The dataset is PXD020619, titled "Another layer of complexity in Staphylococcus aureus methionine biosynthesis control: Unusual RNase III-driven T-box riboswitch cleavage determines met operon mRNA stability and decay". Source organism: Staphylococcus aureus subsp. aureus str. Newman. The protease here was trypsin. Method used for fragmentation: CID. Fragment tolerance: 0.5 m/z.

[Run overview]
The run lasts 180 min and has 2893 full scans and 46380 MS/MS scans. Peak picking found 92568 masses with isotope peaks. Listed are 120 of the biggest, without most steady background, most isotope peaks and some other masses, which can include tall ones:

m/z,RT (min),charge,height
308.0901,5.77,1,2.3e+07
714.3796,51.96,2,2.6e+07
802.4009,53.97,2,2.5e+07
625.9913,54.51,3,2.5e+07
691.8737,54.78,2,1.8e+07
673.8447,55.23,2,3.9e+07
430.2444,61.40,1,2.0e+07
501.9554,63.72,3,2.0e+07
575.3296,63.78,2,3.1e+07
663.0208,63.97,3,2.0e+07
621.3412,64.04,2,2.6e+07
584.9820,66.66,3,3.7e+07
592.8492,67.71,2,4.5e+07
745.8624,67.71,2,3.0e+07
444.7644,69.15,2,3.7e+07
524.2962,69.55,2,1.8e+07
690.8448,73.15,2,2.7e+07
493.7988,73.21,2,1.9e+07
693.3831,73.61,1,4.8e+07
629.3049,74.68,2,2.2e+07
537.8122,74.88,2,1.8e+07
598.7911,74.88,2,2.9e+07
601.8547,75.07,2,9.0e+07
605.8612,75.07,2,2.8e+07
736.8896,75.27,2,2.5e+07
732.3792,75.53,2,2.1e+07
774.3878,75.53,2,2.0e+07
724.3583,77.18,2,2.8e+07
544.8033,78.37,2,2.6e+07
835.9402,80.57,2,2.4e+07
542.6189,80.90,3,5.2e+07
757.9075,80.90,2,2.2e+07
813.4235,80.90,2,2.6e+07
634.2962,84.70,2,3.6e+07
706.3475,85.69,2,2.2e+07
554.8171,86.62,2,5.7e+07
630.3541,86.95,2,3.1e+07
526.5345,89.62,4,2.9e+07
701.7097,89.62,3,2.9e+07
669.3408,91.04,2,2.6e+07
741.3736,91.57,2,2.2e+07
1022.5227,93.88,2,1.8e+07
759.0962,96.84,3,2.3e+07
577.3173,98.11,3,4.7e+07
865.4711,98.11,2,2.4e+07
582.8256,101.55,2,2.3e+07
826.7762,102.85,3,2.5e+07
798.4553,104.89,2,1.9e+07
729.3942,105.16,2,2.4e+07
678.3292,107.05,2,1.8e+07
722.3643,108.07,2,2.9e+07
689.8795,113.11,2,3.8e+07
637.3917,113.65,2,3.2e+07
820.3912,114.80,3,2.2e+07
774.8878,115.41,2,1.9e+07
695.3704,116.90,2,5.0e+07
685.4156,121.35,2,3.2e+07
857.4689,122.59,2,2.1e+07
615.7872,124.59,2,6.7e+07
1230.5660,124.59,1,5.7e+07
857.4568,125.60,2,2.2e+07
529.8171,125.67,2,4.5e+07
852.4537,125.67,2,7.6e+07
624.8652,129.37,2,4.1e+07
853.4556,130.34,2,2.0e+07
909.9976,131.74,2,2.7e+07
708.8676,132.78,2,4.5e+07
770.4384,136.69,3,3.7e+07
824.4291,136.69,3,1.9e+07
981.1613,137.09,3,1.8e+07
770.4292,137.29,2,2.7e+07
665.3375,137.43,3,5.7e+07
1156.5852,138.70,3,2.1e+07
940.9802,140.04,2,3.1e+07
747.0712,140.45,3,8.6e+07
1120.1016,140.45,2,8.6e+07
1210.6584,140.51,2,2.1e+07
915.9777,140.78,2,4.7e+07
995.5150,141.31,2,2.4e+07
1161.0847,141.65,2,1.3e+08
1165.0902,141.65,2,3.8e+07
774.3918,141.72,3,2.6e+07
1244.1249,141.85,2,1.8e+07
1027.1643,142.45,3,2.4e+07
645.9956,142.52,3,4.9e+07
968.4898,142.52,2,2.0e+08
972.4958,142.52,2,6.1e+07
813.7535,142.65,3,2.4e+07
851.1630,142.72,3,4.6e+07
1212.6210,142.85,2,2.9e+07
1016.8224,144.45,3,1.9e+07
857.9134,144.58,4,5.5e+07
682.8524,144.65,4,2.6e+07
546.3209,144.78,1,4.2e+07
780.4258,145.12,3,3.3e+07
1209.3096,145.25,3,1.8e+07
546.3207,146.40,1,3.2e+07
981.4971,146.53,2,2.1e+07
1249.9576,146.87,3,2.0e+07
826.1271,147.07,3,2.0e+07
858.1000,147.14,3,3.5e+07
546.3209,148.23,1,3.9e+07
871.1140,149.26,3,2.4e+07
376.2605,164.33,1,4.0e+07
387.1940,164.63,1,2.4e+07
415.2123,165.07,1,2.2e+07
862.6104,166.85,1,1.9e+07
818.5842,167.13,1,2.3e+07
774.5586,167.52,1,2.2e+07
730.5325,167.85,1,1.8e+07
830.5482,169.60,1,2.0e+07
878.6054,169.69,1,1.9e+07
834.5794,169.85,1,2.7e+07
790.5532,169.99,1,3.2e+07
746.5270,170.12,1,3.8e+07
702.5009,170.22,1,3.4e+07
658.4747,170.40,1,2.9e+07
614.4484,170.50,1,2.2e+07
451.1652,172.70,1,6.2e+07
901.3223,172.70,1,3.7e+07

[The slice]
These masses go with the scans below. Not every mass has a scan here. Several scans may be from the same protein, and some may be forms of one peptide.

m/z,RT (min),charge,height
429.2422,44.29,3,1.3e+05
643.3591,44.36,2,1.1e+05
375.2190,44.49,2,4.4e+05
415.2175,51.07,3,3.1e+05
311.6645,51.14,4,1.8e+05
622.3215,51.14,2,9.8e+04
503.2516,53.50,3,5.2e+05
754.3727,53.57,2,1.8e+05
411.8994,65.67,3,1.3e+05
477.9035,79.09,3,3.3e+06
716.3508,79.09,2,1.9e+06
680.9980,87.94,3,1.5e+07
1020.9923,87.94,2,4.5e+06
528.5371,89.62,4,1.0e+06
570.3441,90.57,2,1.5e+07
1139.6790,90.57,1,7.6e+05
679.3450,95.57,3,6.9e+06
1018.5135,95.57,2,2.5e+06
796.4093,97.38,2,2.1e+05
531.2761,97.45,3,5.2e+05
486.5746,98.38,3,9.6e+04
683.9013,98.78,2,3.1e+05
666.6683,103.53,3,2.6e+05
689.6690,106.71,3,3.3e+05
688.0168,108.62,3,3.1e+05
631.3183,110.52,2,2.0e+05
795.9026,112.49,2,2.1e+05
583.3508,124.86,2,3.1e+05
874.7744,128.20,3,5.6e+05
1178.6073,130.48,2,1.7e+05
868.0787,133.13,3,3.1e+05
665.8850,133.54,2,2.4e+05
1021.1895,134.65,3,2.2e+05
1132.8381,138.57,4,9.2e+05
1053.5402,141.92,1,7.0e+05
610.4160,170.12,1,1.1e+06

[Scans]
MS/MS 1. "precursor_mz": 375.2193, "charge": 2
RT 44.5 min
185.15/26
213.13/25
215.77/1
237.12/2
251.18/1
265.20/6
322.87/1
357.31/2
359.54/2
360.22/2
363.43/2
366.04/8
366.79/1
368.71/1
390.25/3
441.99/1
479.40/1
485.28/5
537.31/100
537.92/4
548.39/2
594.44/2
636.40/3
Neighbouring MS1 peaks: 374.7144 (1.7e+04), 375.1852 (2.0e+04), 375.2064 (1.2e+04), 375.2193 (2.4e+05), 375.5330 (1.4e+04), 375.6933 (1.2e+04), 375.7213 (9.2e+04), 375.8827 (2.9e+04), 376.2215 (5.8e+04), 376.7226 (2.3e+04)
Labelled peaks: none made
Best match: no confident match

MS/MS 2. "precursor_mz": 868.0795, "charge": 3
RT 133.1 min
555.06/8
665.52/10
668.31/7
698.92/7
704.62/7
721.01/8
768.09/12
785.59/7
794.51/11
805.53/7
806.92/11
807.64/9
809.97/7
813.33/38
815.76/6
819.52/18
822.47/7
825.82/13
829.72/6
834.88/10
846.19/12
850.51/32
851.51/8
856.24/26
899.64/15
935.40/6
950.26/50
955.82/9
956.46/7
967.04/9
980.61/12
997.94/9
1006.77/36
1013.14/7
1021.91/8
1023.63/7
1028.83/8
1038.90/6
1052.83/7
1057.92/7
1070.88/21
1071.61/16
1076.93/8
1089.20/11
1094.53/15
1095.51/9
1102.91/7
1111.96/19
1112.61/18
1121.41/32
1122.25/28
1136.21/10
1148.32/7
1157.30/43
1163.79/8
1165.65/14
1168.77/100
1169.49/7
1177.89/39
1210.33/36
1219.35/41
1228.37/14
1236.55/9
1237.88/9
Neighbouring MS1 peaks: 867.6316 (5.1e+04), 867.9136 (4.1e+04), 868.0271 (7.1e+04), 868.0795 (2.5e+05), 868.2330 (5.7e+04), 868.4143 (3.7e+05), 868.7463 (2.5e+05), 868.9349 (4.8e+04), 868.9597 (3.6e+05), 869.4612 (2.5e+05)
Labelled peaks: [(956.46, "y8"), (721.01, "y12^2"), (834.88, "y14^2 +VE"), (899.64, "y15^2 +E"), (950.26, "y16^2 +T"), (1006.77, "y17^2 +I"), (1157.30, "y20^2 +ATE"), (805.53, "b7"), (1013.14, "b17^2"), (1177.89, "b20^2 +SEI"), (935.40, "b16-18^2"), (1168.77, "b20-18^2"), (1219.35, "b21-18^2"), (1121.41, "y19^2 or b19^2"), (1228.37, "b21^2 or y21-18^2")]
Best match: EC[+57.0215]ATEITEVEDKLQQIHSEITE
Match confidence: almost certain, 99%
Runners-up: none in contention
Source protein: Uncharacterized protein (NWMN_2405, A0A0H3KAI5)

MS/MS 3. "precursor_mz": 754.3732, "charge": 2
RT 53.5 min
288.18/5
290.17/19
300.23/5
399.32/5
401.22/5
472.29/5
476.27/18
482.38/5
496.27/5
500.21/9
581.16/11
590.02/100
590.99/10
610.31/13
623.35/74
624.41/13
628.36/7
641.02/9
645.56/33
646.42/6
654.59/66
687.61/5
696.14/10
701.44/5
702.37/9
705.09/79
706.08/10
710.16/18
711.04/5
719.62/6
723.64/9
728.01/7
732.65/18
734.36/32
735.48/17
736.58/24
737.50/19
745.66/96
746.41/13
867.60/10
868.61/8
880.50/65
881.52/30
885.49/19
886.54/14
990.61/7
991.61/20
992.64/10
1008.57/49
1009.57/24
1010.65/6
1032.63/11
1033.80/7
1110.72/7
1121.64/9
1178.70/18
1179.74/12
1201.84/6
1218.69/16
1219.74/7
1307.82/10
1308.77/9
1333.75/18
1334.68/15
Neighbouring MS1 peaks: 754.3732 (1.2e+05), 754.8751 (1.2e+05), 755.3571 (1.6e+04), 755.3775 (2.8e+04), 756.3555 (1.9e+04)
Labelled peaks: [(290.17, "y2 +DR"), (476.27, "y4 +GE"), (623.35, "y5 +F"), (880.50, "y7 +KE"), (1008.57, "y8 +Q"), (1121.64, "y9 +L"), (1178.70, "y10 +G"), (590.02, "y10^2"), (1307.82, "y11 +E"), (654.59, "y11^2"), (705.09, "y12^2 +T"), (500.21, "b5"), (628.36, "b6 +Q"), (885.49, "b8 +KE"), (1032.63, "b9 +F"), (1218.69, "b11 +GE"), (1333.75, "b12 +D"), (401.22, "y3-18"), (990.61, "y8-18"), (991.61, "y8-17"), (645.56, "y11-18^2"), (482.38, "b5-18"), (867.60, "b8-18"), (472.29, "a5"), (745.66, "parent-18^2"), (624.41, "y5 13C"), (881.52, "y7 13C"), (886.54, "b8 13C"), (992.64, "y8-17 13C"), (1009.57, "y8 13C"), (1033.80, "b9 13C"), (1179.74, "y10 13C"), (1219.74, "b11 13C"), (1308.77, "y11 13C"), (1334.68, "b12 13C")]
Best match: VTEGLQKEFGEDR
Match confidence: almost certain, 99%
Runners-up: none in contention
Source protein: Pyruvate dehydrogenase E1 component subunit beta (pdhB, P0A0A3)

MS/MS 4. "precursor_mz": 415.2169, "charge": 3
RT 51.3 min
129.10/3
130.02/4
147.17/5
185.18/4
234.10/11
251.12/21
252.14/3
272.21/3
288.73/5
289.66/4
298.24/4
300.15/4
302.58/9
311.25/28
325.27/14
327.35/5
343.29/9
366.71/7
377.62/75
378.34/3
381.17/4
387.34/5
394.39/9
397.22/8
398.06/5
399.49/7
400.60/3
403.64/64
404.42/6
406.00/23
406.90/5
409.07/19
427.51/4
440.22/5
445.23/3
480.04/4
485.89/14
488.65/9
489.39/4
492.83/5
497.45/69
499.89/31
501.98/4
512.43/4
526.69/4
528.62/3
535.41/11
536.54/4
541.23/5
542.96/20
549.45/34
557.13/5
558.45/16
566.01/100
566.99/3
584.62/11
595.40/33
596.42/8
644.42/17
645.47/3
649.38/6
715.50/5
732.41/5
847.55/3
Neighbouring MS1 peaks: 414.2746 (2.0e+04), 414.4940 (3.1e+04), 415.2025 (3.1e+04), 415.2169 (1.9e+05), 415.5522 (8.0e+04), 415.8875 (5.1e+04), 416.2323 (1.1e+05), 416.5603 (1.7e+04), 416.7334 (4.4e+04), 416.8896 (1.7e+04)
Labelled peaks: [(147.17, "y1 +K"), (595.40, "y4 +WYV"), (298.24, "y4^2"), (732.41, "y5 +H"), (440.22, "y6^2 +F"), (497.45, "y7^2 +N"), (566.01, "y8^2 +H"), (377.62, "y8^3"), (251.12, "b2 +LH"), (512.43, "b4 +NF"), (649.38, "b5 +H"), (325.27, "b5^2"), (499.89, "b7^2 +WY"), (549.45, "b8^2 +V"), (129.10, "y1-18"), (409.07, "y3 or b6-18^2"), (596.42, "y4 13C")]
Best match: LHNFHWYVK
Match confidence: almost certain, 99%
Runners-up: none in contention
Source protein: Ferritin/DPS domain-containing protein (NWMN_2043, A0A0H3KI14)

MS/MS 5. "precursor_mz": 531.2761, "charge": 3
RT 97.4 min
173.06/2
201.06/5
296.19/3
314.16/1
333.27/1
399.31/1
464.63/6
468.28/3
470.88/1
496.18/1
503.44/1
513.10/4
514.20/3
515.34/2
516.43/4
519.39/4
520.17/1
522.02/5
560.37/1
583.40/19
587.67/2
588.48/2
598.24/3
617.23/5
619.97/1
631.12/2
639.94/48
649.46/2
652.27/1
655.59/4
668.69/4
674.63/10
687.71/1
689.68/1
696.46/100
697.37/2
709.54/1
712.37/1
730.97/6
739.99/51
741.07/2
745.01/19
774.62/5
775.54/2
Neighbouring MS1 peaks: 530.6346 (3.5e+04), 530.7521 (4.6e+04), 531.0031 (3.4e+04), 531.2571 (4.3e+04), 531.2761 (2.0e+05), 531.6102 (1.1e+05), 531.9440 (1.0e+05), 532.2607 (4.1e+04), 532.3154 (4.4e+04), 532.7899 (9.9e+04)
Labelled peaks: [(674.63, "y5"), (468.28, "y7^2 +NF"), (583.40, "y9^2 +DD"), (639.94, "y10^2 +L"), (696.46, "y11^2 +I"), (739.99, "y12^2 +S"), (201.06, "b2 +LS"), (296.19, "b3-18"), (173.06, "a2")]
Best match: LSILDDNFNHIYK
Match confidence: almost certain, 99%
Runners-up: none in contention
Source protein: Uncharacterized protein (NWMN_2405, A0A0H3KAI5)

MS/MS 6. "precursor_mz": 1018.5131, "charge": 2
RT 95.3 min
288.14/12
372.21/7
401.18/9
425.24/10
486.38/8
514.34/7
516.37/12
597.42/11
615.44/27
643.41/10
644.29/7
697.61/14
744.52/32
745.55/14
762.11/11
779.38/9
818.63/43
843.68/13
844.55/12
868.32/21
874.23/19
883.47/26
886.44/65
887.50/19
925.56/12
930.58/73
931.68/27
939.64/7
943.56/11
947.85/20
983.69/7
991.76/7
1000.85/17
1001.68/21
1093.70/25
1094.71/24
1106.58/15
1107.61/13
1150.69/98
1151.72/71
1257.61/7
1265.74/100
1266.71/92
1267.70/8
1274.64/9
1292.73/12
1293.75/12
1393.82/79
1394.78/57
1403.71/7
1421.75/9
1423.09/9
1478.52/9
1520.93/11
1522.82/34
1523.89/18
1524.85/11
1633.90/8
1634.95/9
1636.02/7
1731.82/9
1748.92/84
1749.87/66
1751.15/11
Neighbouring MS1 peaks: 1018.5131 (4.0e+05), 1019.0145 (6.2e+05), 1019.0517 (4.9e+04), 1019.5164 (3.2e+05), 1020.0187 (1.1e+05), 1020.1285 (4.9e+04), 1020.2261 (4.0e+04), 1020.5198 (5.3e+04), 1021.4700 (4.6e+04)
Labelled peaks: [(288.14, "y2 +LR"), (516.37, "y4 +ID"), (615.44, "y5 +V"), (744.52, "y6 +E"), (843.68, "y7 +V"), (930.58, "y8 +S"), (1093.70, "y9 +Y"), (1150.69, "y10 +G"), (1265.74, "y11 +D"), (1393.82, "y12 +K"), (697.61, "y12^2"), (1522.82, "y13 +E"), (762.11, "y13^2"), (818.63, "y14^2 +L"), (947.85, "y16^2 +EE"), (401.18, "b4"), (514.34, "b5 +L"), (643.41, "b6 +E"), (886.44, "b8 +KD"), (943.56, "b9 +G"), (1106.58, "b10 +Y"), (1292.73, "b12 +SV"), (1421.75, "b13 +E"), (1520.93, "b14 +V"), (1633.90, "b15 +I"), (1748.92, "b16 +D"), (925.56, "b9-18"), (1274.64, "b12-18"), (1403.71, "b13-18"), (1731.82, "b16-17"), (486.38, "a5"), (597.42, "y5-18 or b11^2"), (745.55, "y6 13C"), (887.50, "b8 13C"), (931.68, "y8 13C"), (1151.72, "y10 13C"), (1266.71, "y11 13C"), (1394.78, "y12 13C"), (1523.89, "y13 13C"), (1634.95, "b15 13C"), (1749.87, "b16 13C")]
Best match: AAEELEKDGYSVEVIDLR
Match confidence: almost certain, 99%
Runners-up: none in contention
Source protein: Pyruvate dehydrogenase E1 component subunit beta (pdhB, P0A0A3)

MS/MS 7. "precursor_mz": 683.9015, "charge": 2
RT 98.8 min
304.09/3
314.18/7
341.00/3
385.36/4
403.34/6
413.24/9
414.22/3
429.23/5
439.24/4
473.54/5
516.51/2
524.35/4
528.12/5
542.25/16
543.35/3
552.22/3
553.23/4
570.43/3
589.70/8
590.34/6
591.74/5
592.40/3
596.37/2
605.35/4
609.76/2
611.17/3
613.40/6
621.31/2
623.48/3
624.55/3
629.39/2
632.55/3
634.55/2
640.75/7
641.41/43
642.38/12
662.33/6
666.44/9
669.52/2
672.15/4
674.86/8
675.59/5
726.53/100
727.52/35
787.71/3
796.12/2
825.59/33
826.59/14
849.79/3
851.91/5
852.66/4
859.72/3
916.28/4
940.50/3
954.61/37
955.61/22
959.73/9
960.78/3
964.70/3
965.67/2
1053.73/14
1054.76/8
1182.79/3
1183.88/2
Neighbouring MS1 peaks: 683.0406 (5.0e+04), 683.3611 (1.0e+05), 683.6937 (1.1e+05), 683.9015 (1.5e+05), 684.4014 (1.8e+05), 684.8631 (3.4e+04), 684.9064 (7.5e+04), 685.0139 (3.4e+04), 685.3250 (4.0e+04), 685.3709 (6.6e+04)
Labelled peaks: [(403.34, "y3 +VER"), (516.51, "y4 +I"), (629.39, "y5 +I"), (726.53, "y6 +P"), (825.59, "y7 +V"), (954.61, "y8 +E"), (1053.73, "y9 +V"), (1182.79, "y10 +E"), (314.18, "b3 +LAE"), (413.24, "b4 +V"), (542.25, "b5 +E"), (641.41, "b6 +V"), (964.70, "b9 +PII"), (524.35, "b5-18"), (623.48, "b6-18"), (613.40, "a6"), (414.22, "b4 13C"), (543.35, "b5 13C"), (642.38, "b6 13C"), (727.52, "y6 13C"), (826.59, "y7 13C"), (955.61, "y8 13C"), (965.67, "b9 13C"), (1054.76, "y9 13C"), (1183.88, "y10 13C")]
Best match: LAEVEVPIIVER
Match confidence: almost certain, 99%
Runners-up: none in contention
Source protein: Lipid II isoglutaminyl synthase (glutamine-hydrolyzing) subunit MurT (murT, A0A0H3JUU7)

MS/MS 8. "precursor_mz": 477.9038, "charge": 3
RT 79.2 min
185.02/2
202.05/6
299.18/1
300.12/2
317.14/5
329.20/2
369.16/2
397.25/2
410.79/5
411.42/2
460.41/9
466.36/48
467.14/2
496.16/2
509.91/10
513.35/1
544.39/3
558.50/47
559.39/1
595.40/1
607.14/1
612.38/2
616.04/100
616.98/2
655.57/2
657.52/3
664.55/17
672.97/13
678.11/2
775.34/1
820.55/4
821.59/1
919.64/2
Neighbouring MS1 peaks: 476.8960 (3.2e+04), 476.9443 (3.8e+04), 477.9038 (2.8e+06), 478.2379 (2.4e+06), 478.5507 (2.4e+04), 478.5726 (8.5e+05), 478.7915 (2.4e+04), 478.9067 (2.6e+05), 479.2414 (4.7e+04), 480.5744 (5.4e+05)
Labelled peaks: [(544.39, "y4"), (657.52, "y5 +L"), (820.55, "y6 +Y"), (410.79, "y6^2"), (460.41, "y7^2 +V"), (558.50, "y9^2 +PV"), (616.04, "y10^2 +D"), (672.97, "y11^2 +N"), (202.05, "b2 +SN"), (317.14, "b3 +D"), (612.38, "b6 +PVV"), (300.12, "b3-17"), (821.59, "y6 13C")]
Best match: SNDPVVYLEHMK
Match confidence: almost certain, 99%
Runners-up: none in contention
Source protein: Pyruvate dehydrogenase E1 component subunit beta (pdhB, P0A0A3)

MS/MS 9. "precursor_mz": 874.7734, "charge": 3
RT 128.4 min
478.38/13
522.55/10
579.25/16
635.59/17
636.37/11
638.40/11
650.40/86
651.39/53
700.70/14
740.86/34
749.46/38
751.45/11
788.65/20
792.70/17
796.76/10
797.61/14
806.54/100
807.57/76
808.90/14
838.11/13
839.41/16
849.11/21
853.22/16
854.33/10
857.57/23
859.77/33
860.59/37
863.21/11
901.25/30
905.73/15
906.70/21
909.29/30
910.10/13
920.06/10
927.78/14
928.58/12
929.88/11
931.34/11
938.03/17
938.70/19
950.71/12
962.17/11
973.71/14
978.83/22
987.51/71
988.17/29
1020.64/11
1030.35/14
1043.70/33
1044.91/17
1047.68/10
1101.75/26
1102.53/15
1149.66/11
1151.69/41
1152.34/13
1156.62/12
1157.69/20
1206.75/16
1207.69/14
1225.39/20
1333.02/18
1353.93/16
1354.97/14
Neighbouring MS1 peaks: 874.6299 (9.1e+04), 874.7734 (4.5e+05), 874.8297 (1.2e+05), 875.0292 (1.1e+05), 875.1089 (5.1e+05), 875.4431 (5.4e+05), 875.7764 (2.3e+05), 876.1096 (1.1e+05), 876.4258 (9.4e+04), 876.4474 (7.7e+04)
Labelled peaks: [(478.38, "y4"), (650.40, "y6 +N[+0.9840]G"), (749.46, "y7 +V"), (806.54, "y8 +G"), (905.73, "y9 +V"), (1020.64, "y10 +D"), (1149.66, "y11 +E"), (1206.75, "y12 +G"), (1043.70, "b9"), (522.55, "b9^2"), (1156.62, "b10 +L"), (635.59, "b11^2 +I"), (859.77, "b15^2"), (909.29, "b16^2 +V"), (1101.75, "b21^2"), (1207.69, "y12 13C")]
Best match: TELKNDQDVLIFGEDVGVN[+0.9840]GGVFR
Match confidence: highly likely, 95%
Runners-up: none in contention
Source protein: Pyruvate dehydrogenase E1 component subunit beta (pdhB, P0A0A3)

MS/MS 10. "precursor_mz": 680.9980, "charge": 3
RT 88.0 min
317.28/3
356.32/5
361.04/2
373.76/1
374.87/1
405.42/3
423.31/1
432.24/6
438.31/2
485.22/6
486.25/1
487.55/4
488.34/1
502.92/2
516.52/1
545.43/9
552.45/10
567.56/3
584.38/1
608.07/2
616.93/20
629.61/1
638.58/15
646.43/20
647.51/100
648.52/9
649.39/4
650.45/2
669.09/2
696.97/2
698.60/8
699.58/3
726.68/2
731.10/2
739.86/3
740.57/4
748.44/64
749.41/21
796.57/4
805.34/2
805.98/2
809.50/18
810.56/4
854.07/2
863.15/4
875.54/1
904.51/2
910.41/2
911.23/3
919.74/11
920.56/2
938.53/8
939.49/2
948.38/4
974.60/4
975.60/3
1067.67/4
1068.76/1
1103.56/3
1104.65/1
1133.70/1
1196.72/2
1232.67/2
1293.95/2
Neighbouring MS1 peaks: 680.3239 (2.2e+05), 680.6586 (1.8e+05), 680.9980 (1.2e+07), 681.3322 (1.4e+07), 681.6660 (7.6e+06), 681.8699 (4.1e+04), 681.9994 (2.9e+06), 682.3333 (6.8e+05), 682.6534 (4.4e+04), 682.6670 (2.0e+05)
Labelled peaks: [(317.28, "y3 +IGK"), (432.24, "y4 +D"), (545.43, "y5 +I"), (646.43, "y6 +T"), (809.50, "y7 +Y"), (405.42, "y7^2"), (938.53, "y8 +E"), (1067.67, "y9 +E"), (1196.72, "y10 +E"), (647.51, "y11^2 +P"), (696.97, "y12^2 +V"), (649.39, "b5"), (748.44, "b6 +V"), (974.60, "b8 +PE"), (1103.56, "b9 +E"), (552.45, "b9^2"), (1232.67, "b10 +E"), (616.93, "b10^2"), (698.60, "b11^2 +Y"), (805.34, "b13^2 +TI"), (863.15, "b14^2 +D"), (919.74, "b15^2 +I"), (638.58, "y11-18^2"), (739.86, "b12-18^2"), (796.57, "b13-18^2"), (650.45, "b5 13C"), (749.41, "b6 13C"), (810.56, "y7 13C"), (939.49, "y8 13C"), (975.60, "b8 13C"), (1068.76, "y9 13C"), (1104.65, "b9 13C")]
Best match: SFREEVPEEEYTIDIGK
Match confidence: almost certain, 99%
Runners-up: none in contention
Source protein: Pyruvate dehydrogenase E1 component subunit beta (pdhB, P0A0A3)

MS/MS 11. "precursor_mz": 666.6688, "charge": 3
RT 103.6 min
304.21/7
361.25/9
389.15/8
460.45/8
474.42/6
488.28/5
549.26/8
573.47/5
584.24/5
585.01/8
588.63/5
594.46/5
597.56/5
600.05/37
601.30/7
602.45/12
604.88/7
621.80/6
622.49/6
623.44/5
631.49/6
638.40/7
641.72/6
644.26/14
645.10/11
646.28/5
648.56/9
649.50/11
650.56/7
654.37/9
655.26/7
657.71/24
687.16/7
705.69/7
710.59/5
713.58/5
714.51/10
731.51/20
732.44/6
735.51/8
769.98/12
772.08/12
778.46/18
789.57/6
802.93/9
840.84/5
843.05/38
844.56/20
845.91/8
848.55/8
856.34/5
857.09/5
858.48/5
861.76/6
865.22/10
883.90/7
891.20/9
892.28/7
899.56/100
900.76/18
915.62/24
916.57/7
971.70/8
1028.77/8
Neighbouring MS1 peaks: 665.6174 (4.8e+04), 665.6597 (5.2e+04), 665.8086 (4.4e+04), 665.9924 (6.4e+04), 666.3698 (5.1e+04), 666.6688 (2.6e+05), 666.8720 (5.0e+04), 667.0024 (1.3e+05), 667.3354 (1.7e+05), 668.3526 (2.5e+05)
Labelled peaks: [(549.26, "y4"), (585.01, "y9^2"), (714.51, "y11^2 +QM"), (778.46, "y12^2 +Q"), (843.05, "y13^2 +E"), (899.56, "y14^2 +L"), (600.05, "y14^3"), (604.88, "b10^2"), (789.57, "b13^2 +LQQ")]
Best match: SILEQQMIHQLQQMDR
Match confidence: almost certain, 99%
Runners-up: none in contention
Source protein: Dynamin N-terminal domain-containing protein (NWMN_1351, A0A0H3KGG7)

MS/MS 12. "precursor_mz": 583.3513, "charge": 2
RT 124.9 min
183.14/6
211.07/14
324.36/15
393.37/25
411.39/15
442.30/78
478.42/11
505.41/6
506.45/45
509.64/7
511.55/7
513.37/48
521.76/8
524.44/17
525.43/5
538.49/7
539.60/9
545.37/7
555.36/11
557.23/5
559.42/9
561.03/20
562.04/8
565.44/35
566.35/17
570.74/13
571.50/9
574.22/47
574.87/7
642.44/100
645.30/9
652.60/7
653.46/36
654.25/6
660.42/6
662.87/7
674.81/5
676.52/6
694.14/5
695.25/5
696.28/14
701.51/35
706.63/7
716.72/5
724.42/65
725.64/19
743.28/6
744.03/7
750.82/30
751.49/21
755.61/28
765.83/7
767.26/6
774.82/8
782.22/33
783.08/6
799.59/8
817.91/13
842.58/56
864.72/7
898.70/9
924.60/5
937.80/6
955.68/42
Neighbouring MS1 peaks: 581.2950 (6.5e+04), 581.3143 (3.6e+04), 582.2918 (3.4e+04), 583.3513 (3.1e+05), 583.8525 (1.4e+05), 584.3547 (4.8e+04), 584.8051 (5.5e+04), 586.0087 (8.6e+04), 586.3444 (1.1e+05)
Labelled peaks: [(442.30, "y4"), (513.37, "y5 +A"), (642.44, "y6 +E"), (755.61, "y7 +L"), (842.58, "y8 +S"), (955.68, "y9 +L"), (478.42, "y9^2"), (324.36, "b3 +[+26.0157]-AIL"), (411.39, "b4 +S"), (524.44, "b5 +L"), (653.46, "b6 +E"), (724.42, "b7 +A"), (393.37, "b4-18"), (506.45, "b5-18"), (706.63, "b7-18"), (183.14, "a2"), (574.22, "parent-18^2"), (525.43, "b5 13C")]
Best match: [+26.0157]-AILSLEAPIGR
Match confidence: highly likely, 85%
Runners-up: none in contention
Source protein: Pyruvate dehydrogenase E1 component subunit beta (pdhB, P0A0A3)

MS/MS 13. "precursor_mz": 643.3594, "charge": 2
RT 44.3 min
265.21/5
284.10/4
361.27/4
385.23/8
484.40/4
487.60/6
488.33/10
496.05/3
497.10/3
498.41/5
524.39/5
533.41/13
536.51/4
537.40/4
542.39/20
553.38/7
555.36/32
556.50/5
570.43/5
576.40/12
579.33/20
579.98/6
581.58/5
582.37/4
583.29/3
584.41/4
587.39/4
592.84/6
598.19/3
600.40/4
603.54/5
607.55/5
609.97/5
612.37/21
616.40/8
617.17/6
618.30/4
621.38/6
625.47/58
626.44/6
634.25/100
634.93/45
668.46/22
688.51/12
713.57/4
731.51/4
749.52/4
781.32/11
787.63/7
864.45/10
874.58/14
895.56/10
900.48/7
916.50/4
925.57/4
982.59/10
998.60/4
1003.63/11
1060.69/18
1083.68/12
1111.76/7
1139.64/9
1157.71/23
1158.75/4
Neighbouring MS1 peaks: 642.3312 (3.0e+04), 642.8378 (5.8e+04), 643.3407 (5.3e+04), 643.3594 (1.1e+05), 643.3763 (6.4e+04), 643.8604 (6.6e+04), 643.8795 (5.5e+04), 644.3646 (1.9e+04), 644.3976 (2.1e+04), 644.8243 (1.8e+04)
Labelled peaks: [(361.27, "y3 +TLK"), (498.41, "y4 +H"), (555.36, "y5 +G"), (668.46, "y6 +I"), (895.56, "y8 +NL"), (982.59, "y9 +S"), (1083.68, "y10 +T"), (542.39, "y10^2"), (592.84, "y11^2 +T"), (618.30, "b6"), (731.51, "b7 +I"), (925.57, "b9 +GH"), (1139.64, "b11 +TL"), (537.40, "y5-18"), (533.41, "y10-18^2"), (488.33, "b5-17"), (600.40, "b6-18"), (998.60, "a10"), (634.25, "parent-18^2"), (556.50, "y5 13C")]
Best match: TTTSNLIGHTLK
Match confidence: almost certain, 99%
Runners-up: none in contention
Source protein: Lipid II isoglutaminyl synthase (glutamine-hydrolyzing) subunit MurT (murT, A0A0H3JUU7)

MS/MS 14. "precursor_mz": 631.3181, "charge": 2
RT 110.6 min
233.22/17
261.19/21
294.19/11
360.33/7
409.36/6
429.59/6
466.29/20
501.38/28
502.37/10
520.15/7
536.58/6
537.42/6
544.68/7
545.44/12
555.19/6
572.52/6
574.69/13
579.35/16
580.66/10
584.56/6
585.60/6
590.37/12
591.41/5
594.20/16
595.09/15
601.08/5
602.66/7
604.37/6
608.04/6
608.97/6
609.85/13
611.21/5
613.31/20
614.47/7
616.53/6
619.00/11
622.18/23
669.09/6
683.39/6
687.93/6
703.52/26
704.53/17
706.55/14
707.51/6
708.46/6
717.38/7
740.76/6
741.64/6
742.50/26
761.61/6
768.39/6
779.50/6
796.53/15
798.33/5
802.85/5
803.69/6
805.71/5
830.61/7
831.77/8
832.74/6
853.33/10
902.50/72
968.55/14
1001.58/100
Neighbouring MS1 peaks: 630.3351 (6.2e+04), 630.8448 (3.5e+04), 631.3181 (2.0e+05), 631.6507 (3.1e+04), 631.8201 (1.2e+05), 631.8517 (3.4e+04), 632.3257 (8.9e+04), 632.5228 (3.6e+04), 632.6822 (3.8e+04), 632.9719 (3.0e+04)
Labelled peaks: [(294.19, "y2 +FK"), (409.36, "y3 +D"), (466.29, "y4 +G"), (579.35, "y5 +L"), (742.50, "y6 +Y"), (902.50, "y7 +C[+57.0215]"), (1001.58, "y8 +V"), (501.38, "y8^2"), (261.19, "b2 +LF"), (360.33, "b3 +V"), (683.39, "b5 +C[+57.0215]Y"), (796.53, "b6 +L"), (968.55, "b8 +GD"), (233.22, "a2")]
Best match: LFVC[+57.0215]YLGDFK
Match confidence: almost certain, 99%
Runners-up: none in contention
Source protein: Lactonase drp35 (drp35, Q9S0S3)

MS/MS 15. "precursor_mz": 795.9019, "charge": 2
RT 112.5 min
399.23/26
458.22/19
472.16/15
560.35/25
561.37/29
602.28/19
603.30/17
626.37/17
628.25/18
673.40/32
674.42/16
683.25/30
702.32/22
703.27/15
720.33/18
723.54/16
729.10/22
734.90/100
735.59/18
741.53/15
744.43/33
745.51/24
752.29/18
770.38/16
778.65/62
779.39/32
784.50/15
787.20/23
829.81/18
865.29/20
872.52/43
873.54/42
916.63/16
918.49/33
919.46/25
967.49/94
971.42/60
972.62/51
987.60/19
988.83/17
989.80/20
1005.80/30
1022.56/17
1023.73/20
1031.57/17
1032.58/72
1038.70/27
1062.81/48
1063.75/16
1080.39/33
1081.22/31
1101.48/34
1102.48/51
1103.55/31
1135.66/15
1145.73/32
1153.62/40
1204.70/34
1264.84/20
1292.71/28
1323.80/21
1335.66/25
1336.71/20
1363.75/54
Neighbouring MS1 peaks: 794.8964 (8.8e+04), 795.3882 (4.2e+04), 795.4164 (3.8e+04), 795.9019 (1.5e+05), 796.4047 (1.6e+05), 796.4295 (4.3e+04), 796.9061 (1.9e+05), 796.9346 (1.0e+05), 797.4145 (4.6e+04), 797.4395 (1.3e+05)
Labelled peaks: [(560.35, "y5"), (673.40, "y6 +I"), (744.43, "y7 +A"), (872.52, "y8 +Q"), (971.42, "y9 +V"), (1102.48, "y10 +M"), (918.49, "b8"), (1031.57, "b9 +I"), (1145.73, "b10 +N"), (472.16, "b4-17"), (602.28, "b5-18"), (702.32, "b6-17"), (787.20, "parent-18^2"), (674.42, "y6 13C"), (1103.55, "y10 13C")]
Best match: [+57.0215]-AQMTMVQAINDALK
Match confidence: less likely, 35%
Runners-up: none in contention
Source protein: Pyruvate dehydrogenase E1 component subunit beta (pdhB, P0A0A3), if the peptide is right

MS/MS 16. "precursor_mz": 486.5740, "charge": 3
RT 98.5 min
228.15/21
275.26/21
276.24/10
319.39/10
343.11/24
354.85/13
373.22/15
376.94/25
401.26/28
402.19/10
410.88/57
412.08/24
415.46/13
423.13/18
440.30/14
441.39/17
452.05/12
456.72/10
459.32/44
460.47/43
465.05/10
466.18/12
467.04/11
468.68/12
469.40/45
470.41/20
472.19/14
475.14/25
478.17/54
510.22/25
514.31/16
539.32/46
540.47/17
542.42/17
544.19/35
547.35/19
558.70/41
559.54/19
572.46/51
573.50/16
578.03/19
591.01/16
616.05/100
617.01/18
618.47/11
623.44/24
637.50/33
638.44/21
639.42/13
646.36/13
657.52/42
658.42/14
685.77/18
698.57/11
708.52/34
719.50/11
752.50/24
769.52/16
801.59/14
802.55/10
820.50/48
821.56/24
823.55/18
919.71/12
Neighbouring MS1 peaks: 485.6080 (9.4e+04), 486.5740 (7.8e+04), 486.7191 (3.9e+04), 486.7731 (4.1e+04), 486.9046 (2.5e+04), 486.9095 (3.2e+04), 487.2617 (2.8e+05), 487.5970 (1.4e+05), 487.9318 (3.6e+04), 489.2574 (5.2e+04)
Relative to scan 8, the neutral mass is about 26.01 Da heavier. Recurring here: scan 8's y4, y5, y6, y6^2, y9^2 and y10^2. Shifted by that mass: scan 8's b2 to 228.15, b3 to 343.11.
Labelled peaks: [(544.19, "y4"), (657.52, "y5 +L"), (820.50, "y6 +Y"), (410.88, "y6^2"), (919.71, "y7 +V"), (558.70, "y9^2 +PV"), (616.05, "y10^2 +D"), (228.15, "b2 +[+26.0157]-SN"), (343.11, "b3 +D"), (440.30, "b4 +P"), (539.32, "b5 +V"), (401.26, "b7^2 +VY"), (591.01, "b10^2 +LEH"), (540.47, "b5 13C"), (658.42, "y5 13C"), (821.56, "y6 13C")]
Best match: [+26.0157]-SNDPVVYLEHMK
Match confidence: more likely than not, 80%
Runners-up: none in contention
Source protein: Pyruvate dehydrogenase E1 component subunit beta (pdhB, P0A0A3), if the peptide is right

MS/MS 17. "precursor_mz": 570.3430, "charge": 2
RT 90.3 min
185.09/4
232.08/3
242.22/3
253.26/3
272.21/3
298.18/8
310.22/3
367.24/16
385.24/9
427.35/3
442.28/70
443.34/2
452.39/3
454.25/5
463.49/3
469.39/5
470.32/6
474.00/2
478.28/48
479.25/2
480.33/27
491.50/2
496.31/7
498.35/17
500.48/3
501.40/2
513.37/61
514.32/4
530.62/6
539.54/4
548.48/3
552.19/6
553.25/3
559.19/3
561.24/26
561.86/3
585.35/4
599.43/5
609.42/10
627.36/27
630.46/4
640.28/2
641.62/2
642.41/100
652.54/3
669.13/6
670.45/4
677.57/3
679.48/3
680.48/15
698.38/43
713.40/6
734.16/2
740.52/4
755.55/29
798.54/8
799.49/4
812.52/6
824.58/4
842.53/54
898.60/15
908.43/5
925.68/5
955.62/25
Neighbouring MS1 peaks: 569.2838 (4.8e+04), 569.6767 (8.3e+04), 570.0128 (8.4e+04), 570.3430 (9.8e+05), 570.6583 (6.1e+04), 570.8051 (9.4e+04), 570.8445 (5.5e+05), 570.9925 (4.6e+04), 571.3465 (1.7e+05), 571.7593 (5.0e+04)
Relative to scan 12, the neutral mass is about 26.02 Da lighter. The peaks in common include scan 12's y4, y5, y6, y7, y8, y9 and y9^2. Shifted by that mass: that scan's b3 to 298.18, b4 to 385.24, b5 to 498.35, b6 to 627.36, b7 to 698.38.
Labelled peaks: [(232.08, "y2 +GR"), (442.28, "y4 +PI"), (513.37, "y5 +A"), (642.41, "y6 +E"), (755.55, "y7 +L"), (842.53, "y8 +S"), (955.62, "y9 +L"), (478.28, "y9^2"), (185.09, "b2 +AI"), (298.18, "b3 +L"), (385.24, "b4 +S"), (498.35, "b5 +L"), (627.36, "b6 +E"), (698.38, "b7 +A"), (496.31, "y5-17"), (367.24, "b4-18"), (480.33, "b5-18"), (609.42, "b6-18"), (680.48, "b7-18"), (599.43, "a6"), (670.45, "a7"), (561.24, "parent-18^2"), (443.34, "y4 13C"), (514.32, "y5 13C")]
Best match: AILSLEAPIGR
Match confidence: almost certain, 99%
Runners-up: none in contention
Source protein: Pyruvate dehydrogenase E1 component subunit beta (pdhB, P0A0A3)

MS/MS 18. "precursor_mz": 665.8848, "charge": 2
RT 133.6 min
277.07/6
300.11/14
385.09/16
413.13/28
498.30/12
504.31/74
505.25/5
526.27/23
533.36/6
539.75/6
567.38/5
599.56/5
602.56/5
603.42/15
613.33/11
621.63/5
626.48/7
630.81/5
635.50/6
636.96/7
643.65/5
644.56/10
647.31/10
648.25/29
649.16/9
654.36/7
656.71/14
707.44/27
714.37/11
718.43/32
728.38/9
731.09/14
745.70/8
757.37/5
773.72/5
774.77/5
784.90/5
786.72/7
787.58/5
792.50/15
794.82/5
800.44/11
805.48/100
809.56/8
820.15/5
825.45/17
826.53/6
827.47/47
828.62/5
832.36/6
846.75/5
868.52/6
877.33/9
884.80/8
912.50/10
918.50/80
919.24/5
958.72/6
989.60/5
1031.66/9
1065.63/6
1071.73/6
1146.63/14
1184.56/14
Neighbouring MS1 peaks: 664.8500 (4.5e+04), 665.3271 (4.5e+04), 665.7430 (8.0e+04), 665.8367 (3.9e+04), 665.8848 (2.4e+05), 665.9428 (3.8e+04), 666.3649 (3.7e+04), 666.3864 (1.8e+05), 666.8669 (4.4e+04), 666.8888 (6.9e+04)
Labelled peaks: [(504.31, "y4"), (603.42, "y5 +V"), (718.43, "y6 +D"), (805.48, "y7 +S"), (918.50, "y8 +I"), (1031.66, "y9 +I"), (1146.63, "y10 +D"), (300.11, "b3 +ALD"), (413.13, "b4 +I"), (526.27, "b5 +I"), (613.33, "b6 +S"), (728.38, "b7 +D"), (827.47, "b8 +V"), (1184.56, "b11 +PLF"), (277.07, "y2-17"), (498.30, "a5"), (656.71, "parent-18^2"), (505.25, "y4 13C"), (828.62, "b8 13C")]
Best match: ALDIISDVPLFK
Match confidence: almost certain, 99%
Runners-up: none in contention
Source protein: Dynamin N-terminal domain-containing protein (NWMN_1351, A0A0H3KGG7)

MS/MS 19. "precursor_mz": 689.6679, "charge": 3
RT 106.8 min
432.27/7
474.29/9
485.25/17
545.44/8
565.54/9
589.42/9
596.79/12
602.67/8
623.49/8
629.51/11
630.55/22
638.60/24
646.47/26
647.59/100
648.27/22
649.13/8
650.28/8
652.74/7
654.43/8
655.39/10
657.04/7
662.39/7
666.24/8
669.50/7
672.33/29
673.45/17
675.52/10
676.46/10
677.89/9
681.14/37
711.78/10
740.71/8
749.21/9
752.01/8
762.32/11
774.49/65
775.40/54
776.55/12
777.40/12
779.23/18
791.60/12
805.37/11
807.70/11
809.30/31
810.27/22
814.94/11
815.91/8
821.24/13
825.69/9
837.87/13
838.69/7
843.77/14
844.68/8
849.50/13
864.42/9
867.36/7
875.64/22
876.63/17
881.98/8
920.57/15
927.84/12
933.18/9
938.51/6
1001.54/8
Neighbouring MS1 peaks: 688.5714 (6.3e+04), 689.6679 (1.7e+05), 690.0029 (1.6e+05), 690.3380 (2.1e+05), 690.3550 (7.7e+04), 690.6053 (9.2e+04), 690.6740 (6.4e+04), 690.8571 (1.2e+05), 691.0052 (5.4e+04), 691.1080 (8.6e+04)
Against scan 10, this peptide measures about 26.01 Da heavier. Shared peaks include scan 10's y4, y5, y6, y7, y8 and y11^2. Moved by the same mass, divided by the ion's charge: scan 10's b5 to 675.52, b6 to 774.49, b9^2 to 565.54.
Labelled peaks: [(432.27, "y4"), (545.44, "y5 +I"), (646.47, "y6 +T"), (809.30, "y7 +Y"), (938.51, "y8 +E"), (647.59, "y11^2 +PEE"), (675.52, "b5"), (774.49, "b6 +V"), (565.54, "b9^2 +PEE")]
Best match: [+26.0157]-SFREEVPEEEYTIDIGK
Match confidence: more likely than not, 70%
Runners-up: none in contention
Source protein: Pyruvate dehydrogenase E1 component subunit beta (pdhB, P0A0A3), if the peptide is right

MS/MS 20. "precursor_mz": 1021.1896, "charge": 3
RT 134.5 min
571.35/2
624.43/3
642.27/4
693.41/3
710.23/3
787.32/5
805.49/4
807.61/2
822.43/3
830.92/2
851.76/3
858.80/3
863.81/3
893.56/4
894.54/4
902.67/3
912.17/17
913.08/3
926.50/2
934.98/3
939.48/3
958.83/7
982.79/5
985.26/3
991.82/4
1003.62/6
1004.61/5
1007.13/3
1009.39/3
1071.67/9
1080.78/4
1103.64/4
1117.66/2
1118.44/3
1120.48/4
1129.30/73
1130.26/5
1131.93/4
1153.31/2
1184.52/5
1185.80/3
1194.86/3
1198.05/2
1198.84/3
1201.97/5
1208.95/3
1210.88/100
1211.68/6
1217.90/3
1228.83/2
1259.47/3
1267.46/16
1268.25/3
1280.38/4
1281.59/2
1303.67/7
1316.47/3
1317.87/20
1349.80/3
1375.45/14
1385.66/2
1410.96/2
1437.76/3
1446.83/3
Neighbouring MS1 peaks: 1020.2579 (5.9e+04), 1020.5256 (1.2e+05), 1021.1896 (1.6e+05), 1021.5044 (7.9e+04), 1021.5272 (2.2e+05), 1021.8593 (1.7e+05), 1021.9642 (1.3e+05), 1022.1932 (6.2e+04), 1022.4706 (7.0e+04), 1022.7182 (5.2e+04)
Labelled peaks: [(1071.67, "y9"), (1184.52, "y10 +L"), (1007.13, "y17^2"), (1129.30, "y19^2 +PF"), (1210.88, "y20^2 +Y"), (1267.46, "y21^2 +I"), (1317.87, "y22^2 +T"), (1375.45, "y23^2 +D"), (642.27, "b7"), (805.49, "b8 +Y"), (1349.80, "b13")]
Best match: VAAADTIYPFTQAENVWLPNKN[+0.9840]DIIEK
Match confidence: about even, 40%
Runners-up: VAAADTIYPFTQAENVWLPN[+0.9840]KNDIIEK [about even, 40%]
Same sequence; the site is what is uncertain.
Source protein: Pyruvate dehydrogenase E1 component subunit beta (pdhB, P0A0A3)

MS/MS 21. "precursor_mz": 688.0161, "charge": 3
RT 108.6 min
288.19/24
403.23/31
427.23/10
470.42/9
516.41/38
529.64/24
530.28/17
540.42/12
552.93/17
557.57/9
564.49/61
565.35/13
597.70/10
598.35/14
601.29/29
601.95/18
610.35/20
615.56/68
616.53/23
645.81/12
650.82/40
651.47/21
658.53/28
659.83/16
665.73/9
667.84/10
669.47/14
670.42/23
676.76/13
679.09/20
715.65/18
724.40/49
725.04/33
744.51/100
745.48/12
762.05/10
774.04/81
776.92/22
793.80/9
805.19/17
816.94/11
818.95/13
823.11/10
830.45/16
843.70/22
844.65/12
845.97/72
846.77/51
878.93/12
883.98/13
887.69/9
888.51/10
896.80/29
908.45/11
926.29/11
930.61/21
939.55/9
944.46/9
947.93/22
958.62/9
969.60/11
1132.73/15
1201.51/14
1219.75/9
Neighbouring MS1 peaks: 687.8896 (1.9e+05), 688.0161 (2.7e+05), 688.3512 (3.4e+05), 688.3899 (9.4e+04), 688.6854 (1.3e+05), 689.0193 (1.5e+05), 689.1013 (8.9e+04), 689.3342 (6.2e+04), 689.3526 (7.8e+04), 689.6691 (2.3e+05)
Against scan 6, this peptide measures about 26.01 Da heavier. The peaks in common include that scan's y2, y4, y5, y6, y7, y8, y13^2 and y16^2. Moved by the same mass: scan 6's b4 to 427.23, b5 to 540.42, b6 to 669.47, b9 to 969.60.
Labelled peaks: [(288.19, "y2 +LR"), (403.23, "y3 +D"), (516.41, "y4 +I"), (615.56, "y5 +V"), (744.51, "y6 +E"), (843.70, "y7 +V"), (930.61, "y8 +S"), (762.05, "y13^2"), (947.93, "y16^2 +EEL"), (427.23, "b4"), (540.42, "b5 +L"), (669.47, "b6 +E"), (969.60, "b9 +KDG"), (1219.75, "b11 +YS"), (610.35, "b11^2"), (659.83, "b12^2 +V"), (724.40, "b13^2 +E"), (774.04, "b14^2 +V"), (830.45, "b15^2 +I"), (944.46, "b17^2 +DL"), (650.82, "b12-18^2"), (616.53, "y5 13C"), (745.48, "y6 13C"), (844.65, "y7 13C")]
Best match: [+26.0157]-AAEELEKDGYSVEVIDLR
Match confidence: more likely than not, 80%
Runners-up: none in contention
Source protein: Pyruvate dehydrogenase E1 component subunit beta (pdhB, P0A0A3), if the peptide is right

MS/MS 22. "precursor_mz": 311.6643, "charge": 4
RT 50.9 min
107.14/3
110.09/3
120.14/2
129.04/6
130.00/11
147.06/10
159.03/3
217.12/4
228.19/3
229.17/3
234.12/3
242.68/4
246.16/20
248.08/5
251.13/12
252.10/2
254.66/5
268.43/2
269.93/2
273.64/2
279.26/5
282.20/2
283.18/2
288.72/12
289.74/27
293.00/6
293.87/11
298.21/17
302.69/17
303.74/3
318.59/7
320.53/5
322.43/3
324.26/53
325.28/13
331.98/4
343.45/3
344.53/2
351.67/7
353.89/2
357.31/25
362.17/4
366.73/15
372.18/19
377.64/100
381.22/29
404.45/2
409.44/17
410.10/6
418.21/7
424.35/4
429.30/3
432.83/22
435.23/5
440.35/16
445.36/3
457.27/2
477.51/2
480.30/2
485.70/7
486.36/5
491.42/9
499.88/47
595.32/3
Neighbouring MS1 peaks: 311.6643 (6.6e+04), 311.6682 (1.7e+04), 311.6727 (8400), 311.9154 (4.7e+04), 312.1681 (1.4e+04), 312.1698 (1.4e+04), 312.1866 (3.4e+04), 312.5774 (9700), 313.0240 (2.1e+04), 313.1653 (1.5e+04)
Same neutral mass as scan 4, at another charge and at about the same time. Shared peaks include scan 4's b2, b7^2, y1, y4, y4^2, y6^2 and y8^3.
Labelled peaks: [(147.06, "y1 +K"), (246.16, "y2 +V"), (595.32, "y4 +WY"), (298.21, "y4^2"), (440.35, "y6^2 +FH"), (293.87, "y6^3"), (377.64, "y8^3 +HN"), (251.13, "b2 +LH"), (499.88, "b7^2"), (130.00, "y1-17"), (366.73, "y5^2 or b8^3"), (409.44, "b6-18^2 or y3"), (110.09, "H immonium"), (120.14, "F immonium"), (159.03, "W immonium")]
Best match: LHNFHWYVK
Match confidence: almost certain, 99%
Runners-up: none in contention
Source protein: Ferritin/DPS domain-containing protein (NWMN_2043, A0A0H3KI14)

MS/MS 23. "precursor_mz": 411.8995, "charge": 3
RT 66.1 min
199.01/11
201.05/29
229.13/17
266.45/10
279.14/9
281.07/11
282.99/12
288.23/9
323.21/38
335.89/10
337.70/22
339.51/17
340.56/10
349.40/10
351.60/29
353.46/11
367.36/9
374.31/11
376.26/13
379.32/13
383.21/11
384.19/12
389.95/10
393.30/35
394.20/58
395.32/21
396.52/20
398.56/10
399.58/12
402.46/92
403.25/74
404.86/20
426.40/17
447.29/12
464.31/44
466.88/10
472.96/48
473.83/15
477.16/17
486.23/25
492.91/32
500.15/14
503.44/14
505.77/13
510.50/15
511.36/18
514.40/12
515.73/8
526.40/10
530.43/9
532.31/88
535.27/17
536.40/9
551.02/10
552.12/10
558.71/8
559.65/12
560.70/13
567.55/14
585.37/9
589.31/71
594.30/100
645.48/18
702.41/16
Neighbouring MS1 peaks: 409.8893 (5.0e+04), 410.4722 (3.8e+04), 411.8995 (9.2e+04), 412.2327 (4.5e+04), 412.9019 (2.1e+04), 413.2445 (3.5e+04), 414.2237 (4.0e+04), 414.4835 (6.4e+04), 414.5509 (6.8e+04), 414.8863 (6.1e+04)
Labelled peaks: [(288.23, "y2 +LR"), (532.31, "y4 +ED"), (645.48, "y5 +L"), (323.21, "y5^2"), (404.86, "y6^2 +Y"), (426.40, "b4"), (589.31, "b5 +Y"), (702.41, "b6 +L"), (530.43, "b9^2 +EDL")]
Best match: KPSLYLEDLR
Match confidence: almost certain, 99%
Runners-up: none in contention
Source protein: Uncharacterized protein (NWMN_2405, A0A0H3KAI5)

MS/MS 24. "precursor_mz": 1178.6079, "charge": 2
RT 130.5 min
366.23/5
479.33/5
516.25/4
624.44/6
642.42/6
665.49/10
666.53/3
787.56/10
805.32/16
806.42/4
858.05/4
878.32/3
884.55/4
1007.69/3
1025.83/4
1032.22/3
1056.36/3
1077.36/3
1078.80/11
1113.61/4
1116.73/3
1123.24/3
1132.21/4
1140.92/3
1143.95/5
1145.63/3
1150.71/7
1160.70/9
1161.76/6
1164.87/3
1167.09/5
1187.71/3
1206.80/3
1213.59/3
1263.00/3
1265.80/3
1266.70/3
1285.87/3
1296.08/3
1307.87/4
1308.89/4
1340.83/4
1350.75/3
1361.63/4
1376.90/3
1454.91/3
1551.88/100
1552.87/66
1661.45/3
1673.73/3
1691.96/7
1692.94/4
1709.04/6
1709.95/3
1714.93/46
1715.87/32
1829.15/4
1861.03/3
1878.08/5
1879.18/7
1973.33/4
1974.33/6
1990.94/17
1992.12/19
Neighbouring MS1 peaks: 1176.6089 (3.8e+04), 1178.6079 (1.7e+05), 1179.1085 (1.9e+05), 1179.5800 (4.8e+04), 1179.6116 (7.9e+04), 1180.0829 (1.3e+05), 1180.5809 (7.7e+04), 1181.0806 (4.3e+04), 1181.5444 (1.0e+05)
Labelled peaks: [(366.23, "y3 +PNK[+8.0142]"), (479.33, "y4 +L"), (665.49, "y5 +W"), (1007.69, "y8 +ENV"), (1078.80, "y9 +A"), (1206.80, "y10 +Q"), (1307.87, "y11 +T"), (1454.91, "y12 +F"), (1551.88, "y13 +P"), (1714.93, "y14 +Y"), (858.05, "y14^2"), (642.42, "b7"), (805.32, "b8 +Y"), (1150.71, "b11 +PFT"), (1691.96, "b16"), (1878.08, "b17 +W"), (1990.94, "b18 +L"), (624.44, "b7-18"), (787.56, "b8-18"), (884.55, "b9-18"), (1861.03, "b17-17"), (666.53, "y5 13C"), (806.42, "b8 13C"), (1552.87, "y13 13C"), (1692.94, "b16 13C"), (1715.87, "y14 13C"), (1992.12, "b18 13C")]
Best match: VAAADTIYPFTQAENVWLPNK[+8.0142]
Match confidence: almost certain, 99%
Runners-up: none in contention
Source protein: Pyruvate dehydrogenase E1 component subunit beta (pdhB, P0A0A3)

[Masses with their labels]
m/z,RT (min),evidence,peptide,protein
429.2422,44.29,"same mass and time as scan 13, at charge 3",TTTSNLIGHTLK,murT
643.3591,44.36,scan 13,TTTSNLIGHTLK,murT
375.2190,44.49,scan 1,not assigned,-
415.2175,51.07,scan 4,LHNFHWYVK,Ferritin/DPS domain-containing protein (A0A0H3KI14)
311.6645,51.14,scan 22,LHNFHWYVK,Ferritin/DPS domain-containing protein (A0A0H3KI14)
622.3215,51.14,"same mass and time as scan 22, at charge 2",LHNFHWYVK,Ferritin/DPS domain-containing protein (A0A0H3KI14)
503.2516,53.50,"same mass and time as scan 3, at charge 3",VTEGLQKEFGEDR,pdhB
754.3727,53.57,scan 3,VTEGLQKEFGEDR,pdhB
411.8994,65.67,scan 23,KPSLYLEDLR,Uncharacterized protein (A0A0H3KAI5)
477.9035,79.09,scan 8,SNDPVVYLEHMK,pdhB
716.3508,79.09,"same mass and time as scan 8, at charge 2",SNDPVVYLEHMK,pdhB
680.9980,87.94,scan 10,SFREEVPEEEYTIDIGK,pdhB
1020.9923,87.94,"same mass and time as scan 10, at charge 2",SFREEVPEEEYTIDIGK,pdhB
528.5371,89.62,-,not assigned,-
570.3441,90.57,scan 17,AILSLEAPIGR,pdhB
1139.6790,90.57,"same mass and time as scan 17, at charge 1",AILSLEAPIGR,pdhB
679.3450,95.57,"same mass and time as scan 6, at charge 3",AAEELEKDGYSVEVIDLR,pdhB
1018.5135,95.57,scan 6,AAEELEKDGYSVEVIDLR,pdhB
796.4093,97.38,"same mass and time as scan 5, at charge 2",LSILDDNFNHIYK,Uncharacterized protein (A0A0H3KAI5)
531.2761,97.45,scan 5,LSILDDNFNHIYK,Uncharacterized protein (A0A0H3KAI5)
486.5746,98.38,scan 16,[+26.0157]-SNDPVVYLEHMK (uncertain),"pdhB, if the peptide is right"
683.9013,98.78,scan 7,LAEVEVPIIVER,murT
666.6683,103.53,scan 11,SILEQQMIHQLQQMDR,Dynamin N-terminal domain-containing protein (A0A0H3KGG7)
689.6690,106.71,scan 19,[+26.0157]-SFREEVPEEEYTIDIGK (uncertain),"pdhB, if the peptide is right"
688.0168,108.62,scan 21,[+26.0157]-AAEELEKDGYSVEVIDLR (uncertain),"pdhB, if the peptide is right"
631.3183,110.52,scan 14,LFVC[+57.0215]YLGDFK,drp35
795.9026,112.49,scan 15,[+57.0215]-AQMTMVQAINDALK (only a guess),"pdhB, if the peptide is right"
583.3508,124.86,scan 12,[+26.0157]-AILSLEAPIGR,pdhB
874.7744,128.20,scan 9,TELKNDQDVLIFGEDVGVN[+0.9840]GGVFR,pdhB
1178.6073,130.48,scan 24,VAAADTIYPFTQAENVWLPNK[+8.0142],pdhB
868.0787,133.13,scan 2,EC[+57.0215]ATEITEVEDKLQQIHSEITE,Uncharacterized protein (A0A0H3KAI5)
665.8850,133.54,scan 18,ALDIISDVPLFK,Dynamin N-terminal domain-containing protein (A0A0H3KGG7)
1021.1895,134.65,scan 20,VAAADTIYPFTQAENVWLPNKN[+0.9840]DIIEK (site uncertain),pdhB
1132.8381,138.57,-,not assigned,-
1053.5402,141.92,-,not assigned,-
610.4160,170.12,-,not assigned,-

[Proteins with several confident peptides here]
- Scans 2, 5 and 23: 3 peptides of Uncharacterized protein (NWMN_2405, A0A0H3KAI5). These scans cover residues 6-15, 56-68 and 209-230 of its 230 residues.
- Scans 3, 6, 8, 9, 10, 12, 17, 20 and 24: 8 peptides of Pyruvate dehydrogenase E1 component subunit beta (pdhB, P0A0A3). These scans cover residues 16-52, 164-175, 179-195, 220-237 and 281-318 of its 325 residues. Scans 15, 16, 19 and 21 may belong here too.
- Scans 7 and 13: 2 peptides of Lipid II isoglutaminyl synthase (glutamine-hydrolyzing) subunit MurT (murT, A0A0H3JUU7). These scans cover residues 60-71 and 385-396 of its 437 residues.
- Scans 11 and 18: 2 peptides of Dynamin N-terminal domain-containing protein (NWMN_1351, A0A0H3KGG7). These scans cover residues 561-572 and 872-887 of its 1146 residues.